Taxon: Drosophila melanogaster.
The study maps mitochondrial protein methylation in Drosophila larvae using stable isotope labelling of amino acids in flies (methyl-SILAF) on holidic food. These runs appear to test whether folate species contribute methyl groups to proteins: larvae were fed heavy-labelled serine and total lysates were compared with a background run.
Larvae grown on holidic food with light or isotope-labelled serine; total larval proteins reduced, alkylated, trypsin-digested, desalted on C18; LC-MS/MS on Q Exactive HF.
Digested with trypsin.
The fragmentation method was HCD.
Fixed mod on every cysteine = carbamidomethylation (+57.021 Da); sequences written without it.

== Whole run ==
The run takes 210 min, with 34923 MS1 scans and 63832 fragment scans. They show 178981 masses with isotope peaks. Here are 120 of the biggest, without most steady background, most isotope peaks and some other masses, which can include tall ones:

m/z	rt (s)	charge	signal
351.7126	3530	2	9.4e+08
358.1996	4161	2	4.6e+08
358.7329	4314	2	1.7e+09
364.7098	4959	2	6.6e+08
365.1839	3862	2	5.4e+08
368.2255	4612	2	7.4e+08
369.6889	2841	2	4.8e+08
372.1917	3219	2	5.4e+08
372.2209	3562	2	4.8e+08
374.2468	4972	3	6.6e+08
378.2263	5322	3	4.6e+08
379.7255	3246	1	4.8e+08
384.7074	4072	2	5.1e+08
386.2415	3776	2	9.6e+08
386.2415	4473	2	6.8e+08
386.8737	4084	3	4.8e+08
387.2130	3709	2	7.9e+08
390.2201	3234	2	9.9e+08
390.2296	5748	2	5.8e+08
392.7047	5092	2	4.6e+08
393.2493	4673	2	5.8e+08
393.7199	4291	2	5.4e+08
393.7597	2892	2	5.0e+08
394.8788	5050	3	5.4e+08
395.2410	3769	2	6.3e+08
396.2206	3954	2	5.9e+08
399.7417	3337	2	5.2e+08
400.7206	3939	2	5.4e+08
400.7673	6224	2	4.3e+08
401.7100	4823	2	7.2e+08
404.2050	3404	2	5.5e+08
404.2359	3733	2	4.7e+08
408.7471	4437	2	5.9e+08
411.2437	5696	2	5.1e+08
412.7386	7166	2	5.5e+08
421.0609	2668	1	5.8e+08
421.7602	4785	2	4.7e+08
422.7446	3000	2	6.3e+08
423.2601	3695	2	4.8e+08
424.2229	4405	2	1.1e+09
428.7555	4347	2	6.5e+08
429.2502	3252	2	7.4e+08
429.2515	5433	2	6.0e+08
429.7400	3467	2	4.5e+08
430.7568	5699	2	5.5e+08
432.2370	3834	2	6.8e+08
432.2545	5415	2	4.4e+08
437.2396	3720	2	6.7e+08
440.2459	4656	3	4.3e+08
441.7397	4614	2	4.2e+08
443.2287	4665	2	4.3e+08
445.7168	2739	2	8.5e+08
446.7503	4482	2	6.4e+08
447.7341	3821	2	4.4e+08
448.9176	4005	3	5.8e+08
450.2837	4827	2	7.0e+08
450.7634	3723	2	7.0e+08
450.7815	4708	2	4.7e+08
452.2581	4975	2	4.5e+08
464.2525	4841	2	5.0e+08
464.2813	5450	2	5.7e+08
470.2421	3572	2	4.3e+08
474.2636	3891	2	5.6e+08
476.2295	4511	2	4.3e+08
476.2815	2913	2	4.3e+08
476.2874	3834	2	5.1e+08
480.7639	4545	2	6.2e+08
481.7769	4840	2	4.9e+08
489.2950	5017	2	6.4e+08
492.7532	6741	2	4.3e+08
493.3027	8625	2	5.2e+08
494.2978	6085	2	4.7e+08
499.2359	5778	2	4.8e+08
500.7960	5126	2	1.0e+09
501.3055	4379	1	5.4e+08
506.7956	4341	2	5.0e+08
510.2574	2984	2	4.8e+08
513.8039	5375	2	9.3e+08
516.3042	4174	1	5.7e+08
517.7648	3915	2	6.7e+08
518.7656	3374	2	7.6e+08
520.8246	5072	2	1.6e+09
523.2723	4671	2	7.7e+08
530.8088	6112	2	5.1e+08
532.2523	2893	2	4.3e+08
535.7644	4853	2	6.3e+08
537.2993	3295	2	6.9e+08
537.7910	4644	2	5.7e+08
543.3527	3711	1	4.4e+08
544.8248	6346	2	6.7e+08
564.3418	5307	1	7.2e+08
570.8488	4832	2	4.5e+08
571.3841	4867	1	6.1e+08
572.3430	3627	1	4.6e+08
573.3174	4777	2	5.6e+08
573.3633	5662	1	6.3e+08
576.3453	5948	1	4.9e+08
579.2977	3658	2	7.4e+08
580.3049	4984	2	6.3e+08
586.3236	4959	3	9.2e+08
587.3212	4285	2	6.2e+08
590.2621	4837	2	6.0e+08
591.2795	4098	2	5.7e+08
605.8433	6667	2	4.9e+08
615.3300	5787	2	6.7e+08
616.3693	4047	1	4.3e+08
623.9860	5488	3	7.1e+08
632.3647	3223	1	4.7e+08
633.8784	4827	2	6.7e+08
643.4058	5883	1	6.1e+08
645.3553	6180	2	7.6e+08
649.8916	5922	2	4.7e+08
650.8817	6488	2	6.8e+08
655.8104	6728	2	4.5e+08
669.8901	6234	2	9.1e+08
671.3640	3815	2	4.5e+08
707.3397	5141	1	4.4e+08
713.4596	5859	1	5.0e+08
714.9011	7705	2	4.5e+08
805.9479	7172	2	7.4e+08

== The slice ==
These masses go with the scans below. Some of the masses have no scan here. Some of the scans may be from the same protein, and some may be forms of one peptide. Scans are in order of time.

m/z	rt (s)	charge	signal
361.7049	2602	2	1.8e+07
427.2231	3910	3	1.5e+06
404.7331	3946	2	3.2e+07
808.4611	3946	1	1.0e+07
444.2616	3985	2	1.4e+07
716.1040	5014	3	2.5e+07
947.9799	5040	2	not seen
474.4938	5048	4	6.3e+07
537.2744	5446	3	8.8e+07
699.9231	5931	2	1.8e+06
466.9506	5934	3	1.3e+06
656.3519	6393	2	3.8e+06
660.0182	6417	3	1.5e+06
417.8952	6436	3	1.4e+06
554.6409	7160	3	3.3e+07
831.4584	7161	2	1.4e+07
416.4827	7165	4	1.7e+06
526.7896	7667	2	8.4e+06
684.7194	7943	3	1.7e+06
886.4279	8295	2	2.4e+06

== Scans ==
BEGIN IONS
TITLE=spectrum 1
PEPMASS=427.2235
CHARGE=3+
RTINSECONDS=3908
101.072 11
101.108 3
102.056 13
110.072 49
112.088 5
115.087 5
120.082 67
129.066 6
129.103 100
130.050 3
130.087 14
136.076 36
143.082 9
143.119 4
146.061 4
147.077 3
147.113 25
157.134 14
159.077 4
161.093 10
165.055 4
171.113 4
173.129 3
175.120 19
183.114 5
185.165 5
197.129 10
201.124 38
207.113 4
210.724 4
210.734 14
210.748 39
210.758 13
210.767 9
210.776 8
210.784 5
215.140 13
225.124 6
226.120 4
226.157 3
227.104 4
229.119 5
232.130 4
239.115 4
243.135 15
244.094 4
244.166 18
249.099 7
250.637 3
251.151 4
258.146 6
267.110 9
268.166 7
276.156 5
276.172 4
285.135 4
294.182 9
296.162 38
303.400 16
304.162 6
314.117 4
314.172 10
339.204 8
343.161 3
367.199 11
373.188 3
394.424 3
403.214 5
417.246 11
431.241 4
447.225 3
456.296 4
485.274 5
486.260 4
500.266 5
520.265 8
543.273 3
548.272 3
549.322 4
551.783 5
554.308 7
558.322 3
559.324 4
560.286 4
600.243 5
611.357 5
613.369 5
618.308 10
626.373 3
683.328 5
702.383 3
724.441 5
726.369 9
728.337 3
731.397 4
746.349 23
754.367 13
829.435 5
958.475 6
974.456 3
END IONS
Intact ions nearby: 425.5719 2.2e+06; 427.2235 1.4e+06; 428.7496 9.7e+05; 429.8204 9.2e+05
Potential peptides:
1. ALHEQFHIER | more likely than not, 80%
From: Nondiscriminating glutamyl-tRNA synthetase EARS2, mitochondrial (CG4573-RA, B5RJ44), if the peptide is right
Assignments: {"y(1)+": 175.120, "y(2)+": 304.162, "y(3)+": 417.246, "y(4)+": 554.308, "y(6)+": 829.435, "y(7)+": 958.475, "y(8)++": 548.272, "b(4)++": 226.120, "a(2)+": 157.134, "immonium Q": 101.072, "immonium E": 102.056, "immonium H": 110.072, "immonium R-NH3": 112.088, "immonium F": 120.082}

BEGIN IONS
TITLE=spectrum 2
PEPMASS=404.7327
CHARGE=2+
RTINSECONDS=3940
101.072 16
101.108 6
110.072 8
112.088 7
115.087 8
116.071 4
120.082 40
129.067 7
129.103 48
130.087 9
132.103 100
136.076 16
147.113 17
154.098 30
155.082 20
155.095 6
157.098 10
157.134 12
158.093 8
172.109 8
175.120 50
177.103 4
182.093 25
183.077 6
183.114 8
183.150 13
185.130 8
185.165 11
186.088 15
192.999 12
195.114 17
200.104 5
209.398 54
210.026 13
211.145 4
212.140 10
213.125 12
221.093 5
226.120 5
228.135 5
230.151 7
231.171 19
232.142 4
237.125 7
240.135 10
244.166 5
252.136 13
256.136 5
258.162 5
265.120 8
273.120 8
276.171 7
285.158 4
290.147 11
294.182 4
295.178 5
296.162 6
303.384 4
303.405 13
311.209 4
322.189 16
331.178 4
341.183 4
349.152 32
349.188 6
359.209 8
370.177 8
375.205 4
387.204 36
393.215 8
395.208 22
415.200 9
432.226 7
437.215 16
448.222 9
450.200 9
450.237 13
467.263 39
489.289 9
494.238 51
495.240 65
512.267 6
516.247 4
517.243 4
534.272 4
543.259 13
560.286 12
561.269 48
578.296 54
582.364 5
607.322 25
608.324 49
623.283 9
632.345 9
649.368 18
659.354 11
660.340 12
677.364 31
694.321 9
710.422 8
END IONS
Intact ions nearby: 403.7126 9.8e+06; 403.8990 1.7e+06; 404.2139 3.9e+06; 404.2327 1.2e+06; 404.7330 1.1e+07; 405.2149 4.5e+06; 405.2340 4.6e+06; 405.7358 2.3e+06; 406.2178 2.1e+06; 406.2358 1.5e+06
Potential peptides:
1. KTYGQVL | almost certain, 98%
From: NADH dehydrogenase [ubiquinone] 1 subunit C2 (ND-B14.5B, Q9VQM2)
Assignments: {"y(1)+": 132.103, "y(2)+": 231.171, "b(2)+": 230.151, "b(3)+": 393.215, "b(4)+": 450.237, "b(5)+": 578.296, "b(6)+": 677.364, "b(2)-H2O+": 212.140, "b(2)-NH3+": 213.125, "b(3)-H2O+": 375.205, "b(4)-H2O+": 432.226, "b(5)-H2O+": 560.286, "b(5)-NH3+": 561.269, "b(6)-H2O+": 659.354, "b(6)-NH3+": 660.340, "a(1)+": 101.108, "a(6)+": 649.368, "internal-GQV": 285.158, "internal-YGQ": 349.152, "internal-YGQV": 448.222, "internal-TYGQ": 450.200, "immonium Q": 101.072, "immonium Y": 136.076}

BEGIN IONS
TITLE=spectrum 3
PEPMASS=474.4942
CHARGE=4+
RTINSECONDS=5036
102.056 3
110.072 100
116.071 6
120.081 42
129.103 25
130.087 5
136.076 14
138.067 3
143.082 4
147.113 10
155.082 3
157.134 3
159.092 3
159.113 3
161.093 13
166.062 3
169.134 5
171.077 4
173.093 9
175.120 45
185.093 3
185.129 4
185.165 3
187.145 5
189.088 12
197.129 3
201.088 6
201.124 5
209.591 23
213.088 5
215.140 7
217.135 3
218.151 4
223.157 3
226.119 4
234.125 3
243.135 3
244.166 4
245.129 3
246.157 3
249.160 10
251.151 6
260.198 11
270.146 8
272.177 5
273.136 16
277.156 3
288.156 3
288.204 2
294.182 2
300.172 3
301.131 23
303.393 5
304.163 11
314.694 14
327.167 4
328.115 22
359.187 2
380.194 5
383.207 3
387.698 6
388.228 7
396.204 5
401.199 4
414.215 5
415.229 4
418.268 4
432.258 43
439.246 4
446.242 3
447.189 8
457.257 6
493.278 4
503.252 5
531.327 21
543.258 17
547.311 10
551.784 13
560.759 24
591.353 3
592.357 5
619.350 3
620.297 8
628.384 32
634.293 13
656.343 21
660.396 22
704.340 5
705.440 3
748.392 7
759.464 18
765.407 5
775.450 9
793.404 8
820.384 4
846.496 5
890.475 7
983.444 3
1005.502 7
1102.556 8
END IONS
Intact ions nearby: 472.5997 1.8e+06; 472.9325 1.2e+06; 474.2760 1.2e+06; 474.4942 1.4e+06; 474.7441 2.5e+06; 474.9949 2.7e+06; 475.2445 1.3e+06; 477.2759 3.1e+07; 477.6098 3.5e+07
Potential peptides:
1. HYIELHPDDFPVKER | almost certain, 99%
From: NADH dehydrogenase [ubiquinone] 1 subunit C2 (ND-B14.5B, Q9VQM2)
Assignments: {"y(1)+": 175.120, "y(2)+": 304.163, "y(3)+": 432.258, "y(4)+": 531.327, "y(5)+": 628.384, "y(5)++": 314.694, "y(6)+": 775.450, "y(6)++": 388.228, "y(7)+": 890.475, "y(8)+": 1005.502, "y(9)+": 1102.556, "y(9)++": 551.784, "b(2)+": 301.131, "b(3)+": 414.215, "b(4)+": 543.258, "b(5)+": 656.343, "b(6)+": 793.404, "b(9)++": 560.759, "b(10)++": 634.293, "y(3)-NH3+": 415.229, "b(3)-H2O+": 396.204, "a(2)+": 273.136, "a(6)+": 765.407, "internal-PV-CO": 169.134, "internal-PD-CO": 185.093, "internal-PV": 197.129, "internal-PD": 213.088, "internal-IE-CO": 215.140, "internal-FP-CO": 217.135, "internal-LH-CO": 223.157, "internal-IE": 243.135, "internal-FP": 245.129, "internal-YI-CO": 249.160, "internal-LH": 251.151, "internal-YI": 277.156, "internal-PDD": 328.115, "internal-ELH": 380.194, "internal-IELH": 493.278, "immonium E": 102.056, "immonium H": 110.072, "immonium F": 120.081, "immonium Y": 136.076}
Another precursor seems to contribute: TSVLESIAK, 2+, precursor 474.28. Ions: y(1)+ 147.113, b(2)+ 189.088, y(2)+ 218.151, b(3)+ 288.156, y(4)+ 418.268, y(5)+ 547.311, y(6)+ 660.396, y(7)+ 759.464, y(8)+ 846.496

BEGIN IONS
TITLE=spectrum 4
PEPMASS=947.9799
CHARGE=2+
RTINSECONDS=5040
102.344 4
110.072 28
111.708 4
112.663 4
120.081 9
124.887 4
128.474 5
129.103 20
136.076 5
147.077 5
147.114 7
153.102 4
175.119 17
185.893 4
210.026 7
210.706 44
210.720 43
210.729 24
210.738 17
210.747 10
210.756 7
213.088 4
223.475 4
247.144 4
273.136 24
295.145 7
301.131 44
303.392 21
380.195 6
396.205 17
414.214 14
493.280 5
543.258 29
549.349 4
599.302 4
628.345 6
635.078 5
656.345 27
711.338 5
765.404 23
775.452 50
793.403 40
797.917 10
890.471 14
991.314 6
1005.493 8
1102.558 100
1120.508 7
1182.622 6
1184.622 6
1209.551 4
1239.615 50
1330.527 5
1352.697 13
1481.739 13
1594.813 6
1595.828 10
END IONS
The same neutral mass as scan 3, at another charge and at about the same time. The peaks in common include that scan's b(3)+, b(4)+, b(5)+, b(6)+, y(1)+, y(6)+, y(7)+ and y(9)+.
Potential peptides:
1. HYIELHPDDFPVKER | almost certain, 99%
From: NADH dehydrogenase [ubiquinone] 1 subunit C2 (ND-B14.5B, Q9VQM2)
Assignments: {"y(1)+": 175.119, "y(6)+": 775.452, "y(7)+": 890.471, "y(9)+": 1102.558, "y(10)+": 1239.615, "y(11)+": 1352.697, "y(12)+": 1481.739, "y(13)+": 1594.813, "y(13)++": 797.917, "b(2)+": 301.131, "b(3)+": 414.214, "b(4)+": 543.258, "b(5)+": 656.345, "b(6)+": 793.403, "b(8)+": 1005.493, "b(9)+": 1120.508, "b(3)-H2O+": 396.205, "a(2)+": 273.136, "a(5)+": 628.345, "a(6)+": 765.404, "internal-PD": 213.088, "internal-ELH": 380.195, "internal-IELH": 493.280, "immonium H": 110.072, "immonium F": 120.081, "immonium Y": 136.076, "y(13)+ isotope": 1595.828}

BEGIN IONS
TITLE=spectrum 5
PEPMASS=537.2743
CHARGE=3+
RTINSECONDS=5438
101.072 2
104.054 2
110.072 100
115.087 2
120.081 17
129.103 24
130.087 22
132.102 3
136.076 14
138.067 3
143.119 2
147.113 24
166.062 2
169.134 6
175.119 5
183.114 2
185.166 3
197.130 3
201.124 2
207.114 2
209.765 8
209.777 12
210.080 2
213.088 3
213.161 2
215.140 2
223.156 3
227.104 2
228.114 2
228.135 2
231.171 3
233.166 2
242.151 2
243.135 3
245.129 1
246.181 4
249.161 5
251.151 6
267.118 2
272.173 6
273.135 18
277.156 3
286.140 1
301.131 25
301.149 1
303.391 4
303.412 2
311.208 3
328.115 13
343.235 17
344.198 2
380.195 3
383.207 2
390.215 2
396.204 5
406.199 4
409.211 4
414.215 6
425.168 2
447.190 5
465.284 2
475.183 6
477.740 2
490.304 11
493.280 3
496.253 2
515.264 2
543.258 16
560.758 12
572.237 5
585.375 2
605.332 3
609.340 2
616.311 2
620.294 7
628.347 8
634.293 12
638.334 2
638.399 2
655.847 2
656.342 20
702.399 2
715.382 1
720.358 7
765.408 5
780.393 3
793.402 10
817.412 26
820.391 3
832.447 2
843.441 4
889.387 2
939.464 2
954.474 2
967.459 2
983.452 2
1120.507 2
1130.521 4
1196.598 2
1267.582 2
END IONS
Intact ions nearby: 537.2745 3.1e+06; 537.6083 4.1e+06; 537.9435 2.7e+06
Relative to scan 4, this peptide measures about 285.14 Da lighter. Recurring here: scan 4's b(2)+, b(3)+, b(4)+, b(5)+, b(6)+ and b(9)+. Moved by the same mass: that scan's y(6)+ to 490.304 (y(4)+ here), y(7)+ to 605.332 (y(5)+ here), y(9)+ to 817.412 (y(7)+ here), y(10)+ to 954.474 (y(8)+ here), y(12)+ to 1196.598 (y(10)+ here).
Potential peptides:
1. HYIELHPDDFPVK | almost certain, 99%
From: NADH dehydrogenase [ubiquinone] 1 subunit C2 (ND-B14.5B, Q9VQM2)
Assignments: {"y(1)+": 147.113, "y(2)+": 246.181, "y(3)+": 343.235, "y(4)+": 490.304, "y(5)+": 605.332, "y(6)+": 720.358, "y(7)+": 817.412, "y(7)++": 409.211, "y(8)+": 954.474, "y(8)++": 477.740, "y(10)+": 1196.598, "b(2)+": 301.131, "b(3)+": 414.215, "b(4)+": 543.258, "b(5)+": 656.342, "b(6)+": 793.402, "b(9)+": 1120.507, "b(9)++": 560.758, "b(10)+": 1267.582, "b(10)++": 634.293, "y(1)-H2O+": 129.103, "y(1)-NH3+": 130.087, "b(3)-H2O+": 396.204, "b(5)-H2O+": 638.334, "a(2)+": 273.135, "a(4)+": 515.264, "a(5)+": 628.347, "a(6)+": 765.408, "internal-PV-CO": 169.134, "internal-PV": 197.130, "internal-PD": 213.088, "internal-IE-CO": 215.140, "internal-LH-CO": 223.156, "internal-IE": 243.135, "internal-FP": 245.129, "internal-YI-CO": 249.161, "internal-LH": 251.151, "internal-YI": 277.156, "internal-PDD": 328.115, "internal-FPV": 344.198, "internal-ELH": 380.195, "internal-YIE": 406.199, "internal-PDDF": 475.183, "internal-IELH": 493.280, "internal-PDDFP": 572.237, "immonium H": 110.072, "immonium F": 120.081, "immonium Y": 136.076}

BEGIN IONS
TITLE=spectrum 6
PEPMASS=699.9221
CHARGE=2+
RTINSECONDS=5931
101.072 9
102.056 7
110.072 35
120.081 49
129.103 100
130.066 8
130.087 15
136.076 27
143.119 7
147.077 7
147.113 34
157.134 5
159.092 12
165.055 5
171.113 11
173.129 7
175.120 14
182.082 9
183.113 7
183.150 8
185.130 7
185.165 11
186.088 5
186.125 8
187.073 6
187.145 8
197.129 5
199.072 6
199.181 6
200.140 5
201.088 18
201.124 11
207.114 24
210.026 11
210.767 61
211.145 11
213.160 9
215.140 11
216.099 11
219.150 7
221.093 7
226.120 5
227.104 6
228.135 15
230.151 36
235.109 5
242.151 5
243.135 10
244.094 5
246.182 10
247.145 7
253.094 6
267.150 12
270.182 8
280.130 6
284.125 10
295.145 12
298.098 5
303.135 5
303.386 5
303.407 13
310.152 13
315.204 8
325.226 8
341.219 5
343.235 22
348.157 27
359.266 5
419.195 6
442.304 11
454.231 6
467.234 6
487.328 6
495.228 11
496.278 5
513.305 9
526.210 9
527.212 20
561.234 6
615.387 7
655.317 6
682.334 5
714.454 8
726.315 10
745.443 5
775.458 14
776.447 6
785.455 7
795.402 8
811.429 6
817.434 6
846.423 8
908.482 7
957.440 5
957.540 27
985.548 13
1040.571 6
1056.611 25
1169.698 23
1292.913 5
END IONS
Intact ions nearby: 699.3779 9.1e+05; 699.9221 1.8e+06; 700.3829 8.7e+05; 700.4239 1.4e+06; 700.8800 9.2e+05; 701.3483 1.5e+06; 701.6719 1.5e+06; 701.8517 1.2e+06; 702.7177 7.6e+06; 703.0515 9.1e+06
Potential peptides:
1. TKLVNEVQQLVK | almost certain, 99%
From: Nondiscriminating glutamyl-tRNA synthetase EARS2, mitochondrial (CG4573-RA, B5RJ44)
Assignments: {"y(1)+": 147.113, "y(2)+": 246.182, "y(3)+": 359.266, "y(4)+": 487.328, "y(5)+": 615.387, "y(6)+": 714.454, "y(8)+": 957.540, "y(9)+": 1056.611, "y(10)+": 1169.698, "b(2)+": 230.151, "b(3)+": 343.235, "b(4)+": 442.304, "b(9)+": 1040.571, "y(1)-H2O+": 129.103, "y(1)-NH3+": 130.087, "b(3)-H2O+": 325.226, "internal-QLV": 341.219, "immonium Q": 101.072, "immonium E": 102.056}

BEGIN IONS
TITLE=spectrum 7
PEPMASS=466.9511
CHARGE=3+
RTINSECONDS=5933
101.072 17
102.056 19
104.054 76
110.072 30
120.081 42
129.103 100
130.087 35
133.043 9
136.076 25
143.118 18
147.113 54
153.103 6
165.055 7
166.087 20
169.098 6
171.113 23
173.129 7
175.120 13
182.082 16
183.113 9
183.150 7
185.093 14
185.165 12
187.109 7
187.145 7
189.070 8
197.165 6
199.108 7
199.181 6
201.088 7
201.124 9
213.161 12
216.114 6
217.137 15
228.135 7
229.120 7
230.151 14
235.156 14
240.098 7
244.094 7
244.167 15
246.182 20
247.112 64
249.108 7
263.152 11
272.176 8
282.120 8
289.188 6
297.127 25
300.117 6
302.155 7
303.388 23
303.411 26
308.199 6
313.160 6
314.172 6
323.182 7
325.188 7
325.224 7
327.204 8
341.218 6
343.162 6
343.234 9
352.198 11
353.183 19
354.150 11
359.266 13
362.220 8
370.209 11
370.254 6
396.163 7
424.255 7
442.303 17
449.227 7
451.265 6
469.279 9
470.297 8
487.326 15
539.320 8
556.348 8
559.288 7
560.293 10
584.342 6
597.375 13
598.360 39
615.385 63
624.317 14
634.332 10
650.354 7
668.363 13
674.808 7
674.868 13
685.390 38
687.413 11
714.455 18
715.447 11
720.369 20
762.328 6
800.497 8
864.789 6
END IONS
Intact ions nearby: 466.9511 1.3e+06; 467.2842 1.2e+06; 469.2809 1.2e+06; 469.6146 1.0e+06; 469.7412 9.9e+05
The same neutral mass as scan 6, in a different charge state and at about the same time. Shared peaks include scan 6's b(3)+, b(4)+, y(1)+, y(2)+, y(3)+, y(4)+, y(5)+ and y(6)+.
Potential peptides:
1. TKLVNEVQQLVK | almost certain, 99%
From: Nondiscriminating glutamyl-tRNA synthetase EARS2, mitochondrial (CG4573-RA, B5RJ44)
Assignments: {"y(1)+": 147.113, "y(2)+": 246.182, "y(3)+": 359.266, "y(4)+": 487.326, "y(4)++": 244.167, "y(5)+": 615.385, "y(5)++": 308.199, "y(6)+": 714.455, "b(2)+": 230.151, "b(3)+": 343.234, "b(4)+": 442.303, "b(5)+": 556.348, "b(6)+": 685.390, "y(1)-H2O+": 129.103, "y(1)-NH3+": 130.087, "y(4)-NH3+": 470.297, "y(5)-NH3+": 598.360, "b(3)-H2O+": 325.224, "b(5)-NH3+": 539.320, "b(6)-NH3+": 668.363, "internal-LVN": 327.204, "internal-QLV": 341.218, "internal-VNE": 343.162, "internal-QQL": 370.209, "internal-VQQL": 469.279, "immonium Q": 101.072, "immonium E": 102.056}

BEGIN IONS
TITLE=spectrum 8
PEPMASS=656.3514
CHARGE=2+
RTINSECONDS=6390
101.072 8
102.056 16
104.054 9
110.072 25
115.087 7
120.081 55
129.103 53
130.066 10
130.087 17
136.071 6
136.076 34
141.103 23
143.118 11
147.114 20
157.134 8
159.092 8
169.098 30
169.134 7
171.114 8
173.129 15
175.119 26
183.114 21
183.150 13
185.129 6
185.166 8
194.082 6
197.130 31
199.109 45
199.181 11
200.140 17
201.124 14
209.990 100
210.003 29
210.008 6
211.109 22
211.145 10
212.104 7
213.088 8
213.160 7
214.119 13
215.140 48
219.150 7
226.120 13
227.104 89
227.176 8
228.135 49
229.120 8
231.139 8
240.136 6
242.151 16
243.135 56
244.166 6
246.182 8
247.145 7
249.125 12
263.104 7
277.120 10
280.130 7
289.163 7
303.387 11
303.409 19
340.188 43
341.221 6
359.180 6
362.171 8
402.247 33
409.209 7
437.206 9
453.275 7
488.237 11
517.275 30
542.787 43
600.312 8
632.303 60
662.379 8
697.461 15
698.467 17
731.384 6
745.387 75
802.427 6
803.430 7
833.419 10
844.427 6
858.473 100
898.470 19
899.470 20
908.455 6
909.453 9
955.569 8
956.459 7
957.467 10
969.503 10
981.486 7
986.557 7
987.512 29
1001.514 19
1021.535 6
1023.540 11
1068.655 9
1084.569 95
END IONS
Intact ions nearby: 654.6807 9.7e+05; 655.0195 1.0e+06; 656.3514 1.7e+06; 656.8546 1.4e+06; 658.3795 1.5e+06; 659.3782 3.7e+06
Potential peptides:
1. LNPELLDDLNR | almost certain, 99%
From: Nondiscriminating glutamyl-tRNA synthetase EARS2, mitochondrial (CG4573-RA, B5RJ44)
Assignments: {"y(1)+": 175.119, "y(2)+": 289.163, "y(3)+": 402.247, "y(4)+": 517.275, "y(5)+": 632.303, "y(6)+": 745.387, "y(7)+": 858.473, "y(8)+": 987.512, "y(9)+": 1084.569, "y(9)++": 542.787, "b(2)+": 228.135, "b(9)+": 1023.540, "y(8)-H2O+": 969.503, "b(2)-NH3+": 211.109, "b(4)-NH3+": 437.206, "a(2)+": 200.140, "internal-PEL": 340.188, "internal-PELL": 453.275, "immonium E": 102.056}

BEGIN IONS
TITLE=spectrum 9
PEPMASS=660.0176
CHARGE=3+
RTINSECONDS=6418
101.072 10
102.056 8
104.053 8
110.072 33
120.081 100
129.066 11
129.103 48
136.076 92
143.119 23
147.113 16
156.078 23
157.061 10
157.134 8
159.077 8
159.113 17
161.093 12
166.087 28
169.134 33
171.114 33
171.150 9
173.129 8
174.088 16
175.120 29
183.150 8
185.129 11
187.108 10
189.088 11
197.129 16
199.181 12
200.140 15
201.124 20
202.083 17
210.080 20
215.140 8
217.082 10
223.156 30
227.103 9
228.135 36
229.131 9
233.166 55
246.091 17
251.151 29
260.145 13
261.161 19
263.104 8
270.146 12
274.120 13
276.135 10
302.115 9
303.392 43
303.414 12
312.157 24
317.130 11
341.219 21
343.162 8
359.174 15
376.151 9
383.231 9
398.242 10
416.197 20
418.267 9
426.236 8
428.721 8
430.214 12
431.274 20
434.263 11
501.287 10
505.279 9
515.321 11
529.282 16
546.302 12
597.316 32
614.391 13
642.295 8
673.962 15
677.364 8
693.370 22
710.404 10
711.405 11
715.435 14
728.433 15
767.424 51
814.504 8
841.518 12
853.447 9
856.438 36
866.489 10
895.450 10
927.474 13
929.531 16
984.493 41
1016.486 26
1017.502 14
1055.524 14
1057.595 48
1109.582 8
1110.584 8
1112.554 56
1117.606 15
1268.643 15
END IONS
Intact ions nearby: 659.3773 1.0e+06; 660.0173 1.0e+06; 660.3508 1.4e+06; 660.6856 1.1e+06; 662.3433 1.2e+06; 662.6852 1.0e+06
Potential peptides:
1. HIAFGAIGVGAGAYFDQKR | almost certain, 99%
From: NADH dehydrogenase [ubiquinone] 1 subunit C2 (ND-B14.5B, Q9VQM2)
Assignments: {"y(1)+": 175.120, "y(3)+": 431.274, "y(4)+": 546.302, "y(5)+": 693.370, "y(6)+": 856.438, "y(6)++": 428.721, "y(7)+": 927.474, "y(8)+": 984.493, "y(9)+": 1055.524, "y(10)+": 1112.554, "y(12)+": 1268.643, "b(2)+": 251.151, "b(6)+": 597.316, "b(7)+": 710.404, "b(8)+": 767.424, "b(9)+": 866.489, "a(2)+": 223.156, "internal-VGA": 228.135, "internal-AFG": 276.135, "internal-AIGV": 341.219, "immonium Q": 101.072, "immonium H": 110.072, "immonium F": 120.081, "immonium Y": 136.076}

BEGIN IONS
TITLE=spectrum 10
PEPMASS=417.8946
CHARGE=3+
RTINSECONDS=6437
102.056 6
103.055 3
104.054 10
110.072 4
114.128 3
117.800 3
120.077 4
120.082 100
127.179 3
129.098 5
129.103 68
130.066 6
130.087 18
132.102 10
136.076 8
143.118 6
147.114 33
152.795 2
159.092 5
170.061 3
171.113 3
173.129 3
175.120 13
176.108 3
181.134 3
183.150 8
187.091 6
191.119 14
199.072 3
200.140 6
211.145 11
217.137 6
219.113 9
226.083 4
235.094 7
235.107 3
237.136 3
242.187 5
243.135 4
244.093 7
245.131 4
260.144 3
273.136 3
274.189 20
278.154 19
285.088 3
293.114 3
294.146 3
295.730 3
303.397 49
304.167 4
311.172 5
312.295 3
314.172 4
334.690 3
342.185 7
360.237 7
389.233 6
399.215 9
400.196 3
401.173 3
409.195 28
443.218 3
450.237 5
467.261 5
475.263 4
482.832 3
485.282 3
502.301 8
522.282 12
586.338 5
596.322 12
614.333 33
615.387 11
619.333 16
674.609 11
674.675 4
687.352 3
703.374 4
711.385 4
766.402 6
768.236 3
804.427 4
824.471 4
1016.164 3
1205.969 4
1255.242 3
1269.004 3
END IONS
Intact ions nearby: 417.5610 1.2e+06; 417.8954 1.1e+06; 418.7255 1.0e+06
Potential peptides:
1. ENIKFPLMMK isolated at M+1 | almost certain, 99%
From: Nondiscriminating glutamyl-tRNA synthetase EARS2, mitochondrial (CG4573-RA, B5RJ44)
Assignments: {"y(1)+": 147.114, "y(2)+": 278.154, "y(3)+": 409.195, "y(4)+": 522.282, "y(5)+": 619.333, "y(6)+": 766.402, "b(2)+": 244.093, "y(1)-H2O+": 129.103, "y(1)-NH3+": 130.087, "y(2)-H2O+": 260.144, "b(2)-H2O+": 226.083, "b(4)-H2O+": 467.261, "b(5)-H2O+": 614.333, "b(6)-H2O+": 711.385, "b(7)-H2O+": 824.471, "a(1)+": 102.056, "internal-PLM": 342.185, "immonium M": 104.054, "immonium F": 120.082}

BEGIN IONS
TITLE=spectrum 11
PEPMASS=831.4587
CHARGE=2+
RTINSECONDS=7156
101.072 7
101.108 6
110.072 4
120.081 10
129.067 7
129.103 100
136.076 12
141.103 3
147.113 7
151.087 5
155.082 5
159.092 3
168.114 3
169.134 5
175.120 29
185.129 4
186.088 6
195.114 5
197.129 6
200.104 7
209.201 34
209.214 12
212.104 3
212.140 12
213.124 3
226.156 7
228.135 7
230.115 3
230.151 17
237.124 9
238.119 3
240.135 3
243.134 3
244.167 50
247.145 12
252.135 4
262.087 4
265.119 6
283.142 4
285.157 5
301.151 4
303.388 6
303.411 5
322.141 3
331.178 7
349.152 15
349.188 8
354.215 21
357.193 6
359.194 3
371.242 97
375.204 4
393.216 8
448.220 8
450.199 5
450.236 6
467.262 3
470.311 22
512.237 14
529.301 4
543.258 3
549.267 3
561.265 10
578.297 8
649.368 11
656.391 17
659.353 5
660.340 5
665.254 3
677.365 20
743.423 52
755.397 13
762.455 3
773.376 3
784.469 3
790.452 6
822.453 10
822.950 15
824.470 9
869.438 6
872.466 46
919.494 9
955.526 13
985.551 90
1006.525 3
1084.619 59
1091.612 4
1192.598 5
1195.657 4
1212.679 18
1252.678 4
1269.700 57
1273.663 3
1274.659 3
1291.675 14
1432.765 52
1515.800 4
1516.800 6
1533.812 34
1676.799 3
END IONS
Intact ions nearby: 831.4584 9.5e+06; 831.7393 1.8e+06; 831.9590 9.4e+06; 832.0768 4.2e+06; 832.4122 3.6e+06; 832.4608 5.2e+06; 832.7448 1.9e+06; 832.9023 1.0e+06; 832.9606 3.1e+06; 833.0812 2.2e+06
Against scan 2, the neutral mass is about 853.45 Da heavier. Shared peaks include that scan's b(2)+, b(3)+, b(4)+, b(5)+ and b(6)+. Moved by the same mass: that scan's y(1)+ to 985.551 (y(8)+ here), y(2)+ to 1084.619 (y(9)+ here).
Potential peptides:
1. KTYGQVLESWVPVR | almost certain, 99%
From: NADH dehydrogenase [ubiquinone] 1 subunit C2 (ND-B14.5B, Q9VQM2)
Assignments: {"y(1)+": 175.120, "y(3)+": 371.242, "y(4)+": 470.311, "y(5)+": 656.391, "y(6)+": 743.423, "y(7)+": 872.466, "y(8)+": 985.551, "y(9)+": 1084.619, "y(10)+": 1212.679, "y(11)+": 1269.700, "y(12)+": 1432.765, "y(13)+": 1533.812, "b(2)+": 230.151, "b(3)+": 393.216, "b(4)+": 450.236, "b(5)+": 578.297, "b(6)+": 677.365, "b(7)+": 790.452, "b(8)+": 919.494, "b(9)+": 1006.525, "b(10)+": 1192.598, "b(11)+": 1291.675, "y(3)-NH3+": 354.215, "y(10)-NH3+": 1195.657, "y(11)-NH3+": 1252.678, "y(13)-H2O+": 1515.800, "b(2)-H2O+": 212.140, "b(2)-NH3+": 213.124, "b(3)-H2O+": 375.204, "b(5)-NH3+": 561.265, "b(6)-H2O+": 659.353, "b(6)-NH3+": 660.340, "b(11)-H2O+": 1273.663, "b(11)-NH3+": 1274.659, "a(1)+": 101.108, "a(6)+": 649.368, "a(7)+": 762.455, "parent-H2O++": 822.453, "parent-NH3++": 822.950, "internal-VP-CO": 169.134, "internal-GQ": 186.088, "internal-VP": 197.129, "internal-QV": 228.135, "internal-TY-CO": 237.124, "internal-LE": 243.134, "internal-TY": 265.119, "internal-GQV": 285.157, "internal-TYG": 322.141, "internal-YGQ": 349.152, "internal-YGQV": 448.220, "internal-TYGQ": 450.199, "immonium Q": 101.072, "immonium Y": 136.076, "immonium W": 159.092, "y(13)-H2O+ isotope": 1516.800}

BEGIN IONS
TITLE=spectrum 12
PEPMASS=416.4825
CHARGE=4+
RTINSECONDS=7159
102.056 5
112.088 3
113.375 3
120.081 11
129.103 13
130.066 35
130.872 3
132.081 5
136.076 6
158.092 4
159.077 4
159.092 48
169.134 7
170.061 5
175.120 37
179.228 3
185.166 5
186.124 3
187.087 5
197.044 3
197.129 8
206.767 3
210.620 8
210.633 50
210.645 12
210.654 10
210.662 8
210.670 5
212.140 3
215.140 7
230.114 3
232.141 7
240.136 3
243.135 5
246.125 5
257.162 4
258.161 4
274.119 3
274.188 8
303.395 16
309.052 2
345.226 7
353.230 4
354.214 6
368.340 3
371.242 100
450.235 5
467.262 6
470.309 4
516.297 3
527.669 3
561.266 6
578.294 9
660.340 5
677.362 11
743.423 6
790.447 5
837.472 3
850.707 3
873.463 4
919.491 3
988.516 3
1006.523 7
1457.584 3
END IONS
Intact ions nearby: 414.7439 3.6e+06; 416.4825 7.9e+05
Potential peptides:
1. KTYGQVLESWVPVR isolated at M+1 | almost certain, 99%
From: NADH dehydrogenase [ubiquinone] 1 subunit C2 (ND-B14.5B, Q9VQM2)
Assignments: {"y(1)+": 175.120, "y(2)+": 274.188, "y(3)+": 371.242, "y(3)++": 186.124, "y(4)+": 470.309, "y(6)+": 743.423, "b(4)+": 450.235, "b(5)+": 578.294, "b(6)+": 677.362, "b(7)+": 790.447, "b(8)+": 919.491, "b(9)+": 1006.523, "y(1)-NH3+": 158.092, "y(2)-NH3+": 257.162, "y(3)-H2O+": 353.230, "y(3)-NH3+": 354.214, "b(2)-H2O+": 212.140, "b(5)-NH3+": 561.266, "b(6)-NH3+": 660.340, "b(9)-H2O+": 988.516, "internal-VP-CO": 169.134, "internal-VP": 197.129, "internal-LE-CO": 215.140, "internal-LE": 243.135, "internal-SW-CO": 246.125, "internal-SW": 274.119, "immonium E": 102.056, "immonium R-NH3": 112.088, "immonium Y": 136.076, "immonium W": 159.092}

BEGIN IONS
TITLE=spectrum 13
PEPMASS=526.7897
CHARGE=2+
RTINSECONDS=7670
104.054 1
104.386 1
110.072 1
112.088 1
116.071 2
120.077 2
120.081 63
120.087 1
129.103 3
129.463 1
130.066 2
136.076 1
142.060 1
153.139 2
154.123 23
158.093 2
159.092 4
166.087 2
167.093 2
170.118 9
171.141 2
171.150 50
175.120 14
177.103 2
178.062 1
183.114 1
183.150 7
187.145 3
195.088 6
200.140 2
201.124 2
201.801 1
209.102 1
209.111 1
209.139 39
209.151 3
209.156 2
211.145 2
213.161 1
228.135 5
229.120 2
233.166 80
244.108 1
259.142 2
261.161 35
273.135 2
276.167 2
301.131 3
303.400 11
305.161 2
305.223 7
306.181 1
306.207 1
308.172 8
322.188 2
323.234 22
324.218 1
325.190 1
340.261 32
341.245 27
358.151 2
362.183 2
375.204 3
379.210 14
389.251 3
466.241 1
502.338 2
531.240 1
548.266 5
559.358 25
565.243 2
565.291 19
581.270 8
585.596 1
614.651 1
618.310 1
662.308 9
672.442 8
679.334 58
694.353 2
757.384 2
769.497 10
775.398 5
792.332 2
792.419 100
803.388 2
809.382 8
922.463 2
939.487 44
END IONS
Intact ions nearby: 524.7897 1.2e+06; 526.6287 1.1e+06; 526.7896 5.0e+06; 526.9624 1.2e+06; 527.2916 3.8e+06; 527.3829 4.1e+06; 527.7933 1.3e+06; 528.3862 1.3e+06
Potential peptides:
1. IFINWGFR | almost certain, 99%
From: NADH dehydrogenase [ubiquinone] 1 subunit C2 (ND-B14.5B, Q9VQM2)
Assignments: {"y(1)+": 175.120, "y(2)+": 322.188, "y(3)+": 379.210, "y(4)+": 565.291, "y(5)+": 679.334, "y(6)+": 792.419, "y(7)+": 939.487, "b(2)+": 261.161, "y(1)-NH3+": 158.093, "y(2)-NH3+": 305.161, "y(3)-NH3+": 362.183, "y(4)-NH3+": 548.266, "y(5)-NH3+": 662.308, "y(6)-NH3+": 775.398, "y(7)-NH3+": 922.463, "a(2)+": 233.166, "internal-IN-CO": 200.140, "internal-IN": 228.135, "internal-WG": 244.108, "internal-NW-CO": 273.135, "internal-NW": 301.131, "internal-NWG": 358.151, "internal-FIN": 375.204, "immonium R-NH3": 112.088, "immonium F": 120.081, "immonium W": 159.092}

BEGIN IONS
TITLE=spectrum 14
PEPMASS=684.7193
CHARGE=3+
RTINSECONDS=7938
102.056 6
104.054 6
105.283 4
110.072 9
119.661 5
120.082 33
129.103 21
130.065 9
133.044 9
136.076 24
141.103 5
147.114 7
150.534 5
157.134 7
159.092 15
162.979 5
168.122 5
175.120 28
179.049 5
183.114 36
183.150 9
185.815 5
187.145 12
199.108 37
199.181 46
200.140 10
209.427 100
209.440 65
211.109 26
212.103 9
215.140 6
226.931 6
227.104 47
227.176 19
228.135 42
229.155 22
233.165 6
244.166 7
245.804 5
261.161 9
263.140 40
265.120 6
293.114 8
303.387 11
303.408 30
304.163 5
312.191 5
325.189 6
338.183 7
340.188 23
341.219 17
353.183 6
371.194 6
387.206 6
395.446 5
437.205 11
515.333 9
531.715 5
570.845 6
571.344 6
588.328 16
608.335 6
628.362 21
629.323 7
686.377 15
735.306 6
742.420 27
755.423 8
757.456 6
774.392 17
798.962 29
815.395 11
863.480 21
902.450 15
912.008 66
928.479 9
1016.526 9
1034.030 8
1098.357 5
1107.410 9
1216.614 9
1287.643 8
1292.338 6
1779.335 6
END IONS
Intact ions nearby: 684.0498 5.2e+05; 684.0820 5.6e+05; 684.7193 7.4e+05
Potential peptides:
1. LNPELLDDLNRLEIVQR isolated at M+2 | almost certain, 99%
From: Nondiscriminating glutamyl-tRNA synthetase EARS2, mitochondrial (CG4573-RA, B5RJ44)
Assignments: {"y(1)+": 175.120, "y(4)+": 515.333, "y(6)+": 757.456, "y(9)++": 570.845, "y(10)++": 628.362, "y(12)++": 742.420, "y(13)++": 798.962, "y(14)++": 863.480, "y(15)++": 912.008, "b(2)+": 228.135, "b(3)+": 325.189, "b(2)-NH3+": 211.109, "b(4)-NH3+": 437.205, "a(2)+": 200.140, "internal-PEL": 340.188, "internal-IVQ": 341.219, "immonium E": 102.056, "y(9)++ isotope": 571.344}

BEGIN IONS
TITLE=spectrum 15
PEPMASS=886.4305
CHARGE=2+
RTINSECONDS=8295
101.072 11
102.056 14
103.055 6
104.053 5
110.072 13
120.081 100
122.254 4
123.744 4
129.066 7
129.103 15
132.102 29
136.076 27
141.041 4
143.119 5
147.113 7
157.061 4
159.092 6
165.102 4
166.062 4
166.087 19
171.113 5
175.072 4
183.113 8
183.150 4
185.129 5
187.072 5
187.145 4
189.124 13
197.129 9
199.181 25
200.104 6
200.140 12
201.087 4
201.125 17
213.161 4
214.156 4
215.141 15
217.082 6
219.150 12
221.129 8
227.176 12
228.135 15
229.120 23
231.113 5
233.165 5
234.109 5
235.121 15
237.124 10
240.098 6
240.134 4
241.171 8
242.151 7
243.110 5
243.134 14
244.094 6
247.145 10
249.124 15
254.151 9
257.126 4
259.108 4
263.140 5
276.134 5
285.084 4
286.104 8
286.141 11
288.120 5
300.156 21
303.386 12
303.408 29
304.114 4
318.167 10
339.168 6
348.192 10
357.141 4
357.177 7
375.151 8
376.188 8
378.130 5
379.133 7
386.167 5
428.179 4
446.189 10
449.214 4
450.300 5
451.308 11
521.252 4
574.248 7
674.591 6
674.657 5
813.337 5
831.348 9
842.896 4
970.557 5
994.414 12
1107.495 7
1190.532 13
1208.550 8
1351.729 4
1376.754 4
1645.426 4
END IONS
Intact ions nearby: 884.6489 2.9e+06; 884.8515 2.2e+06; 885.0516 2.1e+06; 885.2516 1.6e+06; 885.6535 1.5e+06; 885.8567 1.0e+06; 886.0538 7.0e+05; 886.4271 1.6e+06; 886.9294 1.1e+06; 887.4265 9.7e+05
Potential peptides: unassigned

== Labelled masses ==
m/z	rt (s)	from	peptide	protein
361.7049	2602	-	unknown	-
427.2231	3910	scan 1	ALHEQFHIER (uncertain)	Nondiscriminating glutamyl-tRNA synthetase EARS2, mitochondrial (B5RJ44), if the peptide is right
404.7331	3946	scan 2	KTYGQVL	ND-B14.5B
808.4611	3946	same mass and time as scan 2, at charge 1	KTYGQVL	ND-B14.5B
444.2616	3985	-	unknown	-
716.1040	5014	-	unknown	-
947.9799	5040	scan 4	HYIELHPDDFPVKER	ND-B14.5B
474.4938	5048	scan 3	HYIELHPDDFPVKER	ND-B14.5B
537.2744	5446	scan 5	HYIELHPDDFPVK	ND-B14.5B
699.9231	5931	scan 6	TKLVNEVQQLVK	Nondiscriminating glutamyl-tRNA synthetase EARS2, mitochondrial (B5RJ44)
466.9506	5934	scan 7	TKLVNEVQQLVK	Nondiscriminating glutamyl-tRNA synthetase EARS2, mitochondrial (B5RJ44)
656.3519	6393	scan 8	LNPELLDDLNR	Nondiscriminating glutamyl-tRNA synthetase EARS2, mitochondrial (B5RJ44)
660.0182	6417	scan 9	HIAFGAIGVGAGAYFDQKR	ND-B14.5B
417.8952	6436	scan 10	ENIKFPLMMK isolated at M+1	Nondiscriminating glutamyl-tRNA synthetase EARS2, mitochondrial (B5RJ44)
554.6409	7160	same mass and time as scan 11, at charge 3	KTYGQVLESWVPVR	ND-B14.5B
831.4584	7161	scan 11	KTYGQVLESWVPVR	ND-B14.5B
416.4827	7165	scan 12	KTYGQVLESWVPVR isolated at M+1	ND-B14.5B
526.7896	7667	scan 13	IFINWGFR	ND-B14.5B
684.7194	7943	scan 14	LNPELLDDLNRLEIVQR isolated at M+2	Nondiscriminating glutamyl-tRNA synthetase EARS2, mitochondrial (B5RJ44)
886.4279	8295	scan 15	unknown	-

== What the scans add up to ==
- Scans 2, 3, 4, 5, 9, 11, 12 and 13: 6 peptides of NADH dehydrogenase [ubiquinone] 1 subunit C2 (ND-B14.5B, Q9VQM2). These scans cover residues 40-47, 57-75 and 88-116 of its 116 residues.
- Scans 6, 7, 8, 10 and 14: 4 peptides of Nondiscriminating glutamyl-tRNA synthetase EARS2, mitochondrial (CG4573-RA, B5RJ44). These scans cover residues 352-368, 376-387 and 474-483 of its 529 residues. Scan 1 may belong here too.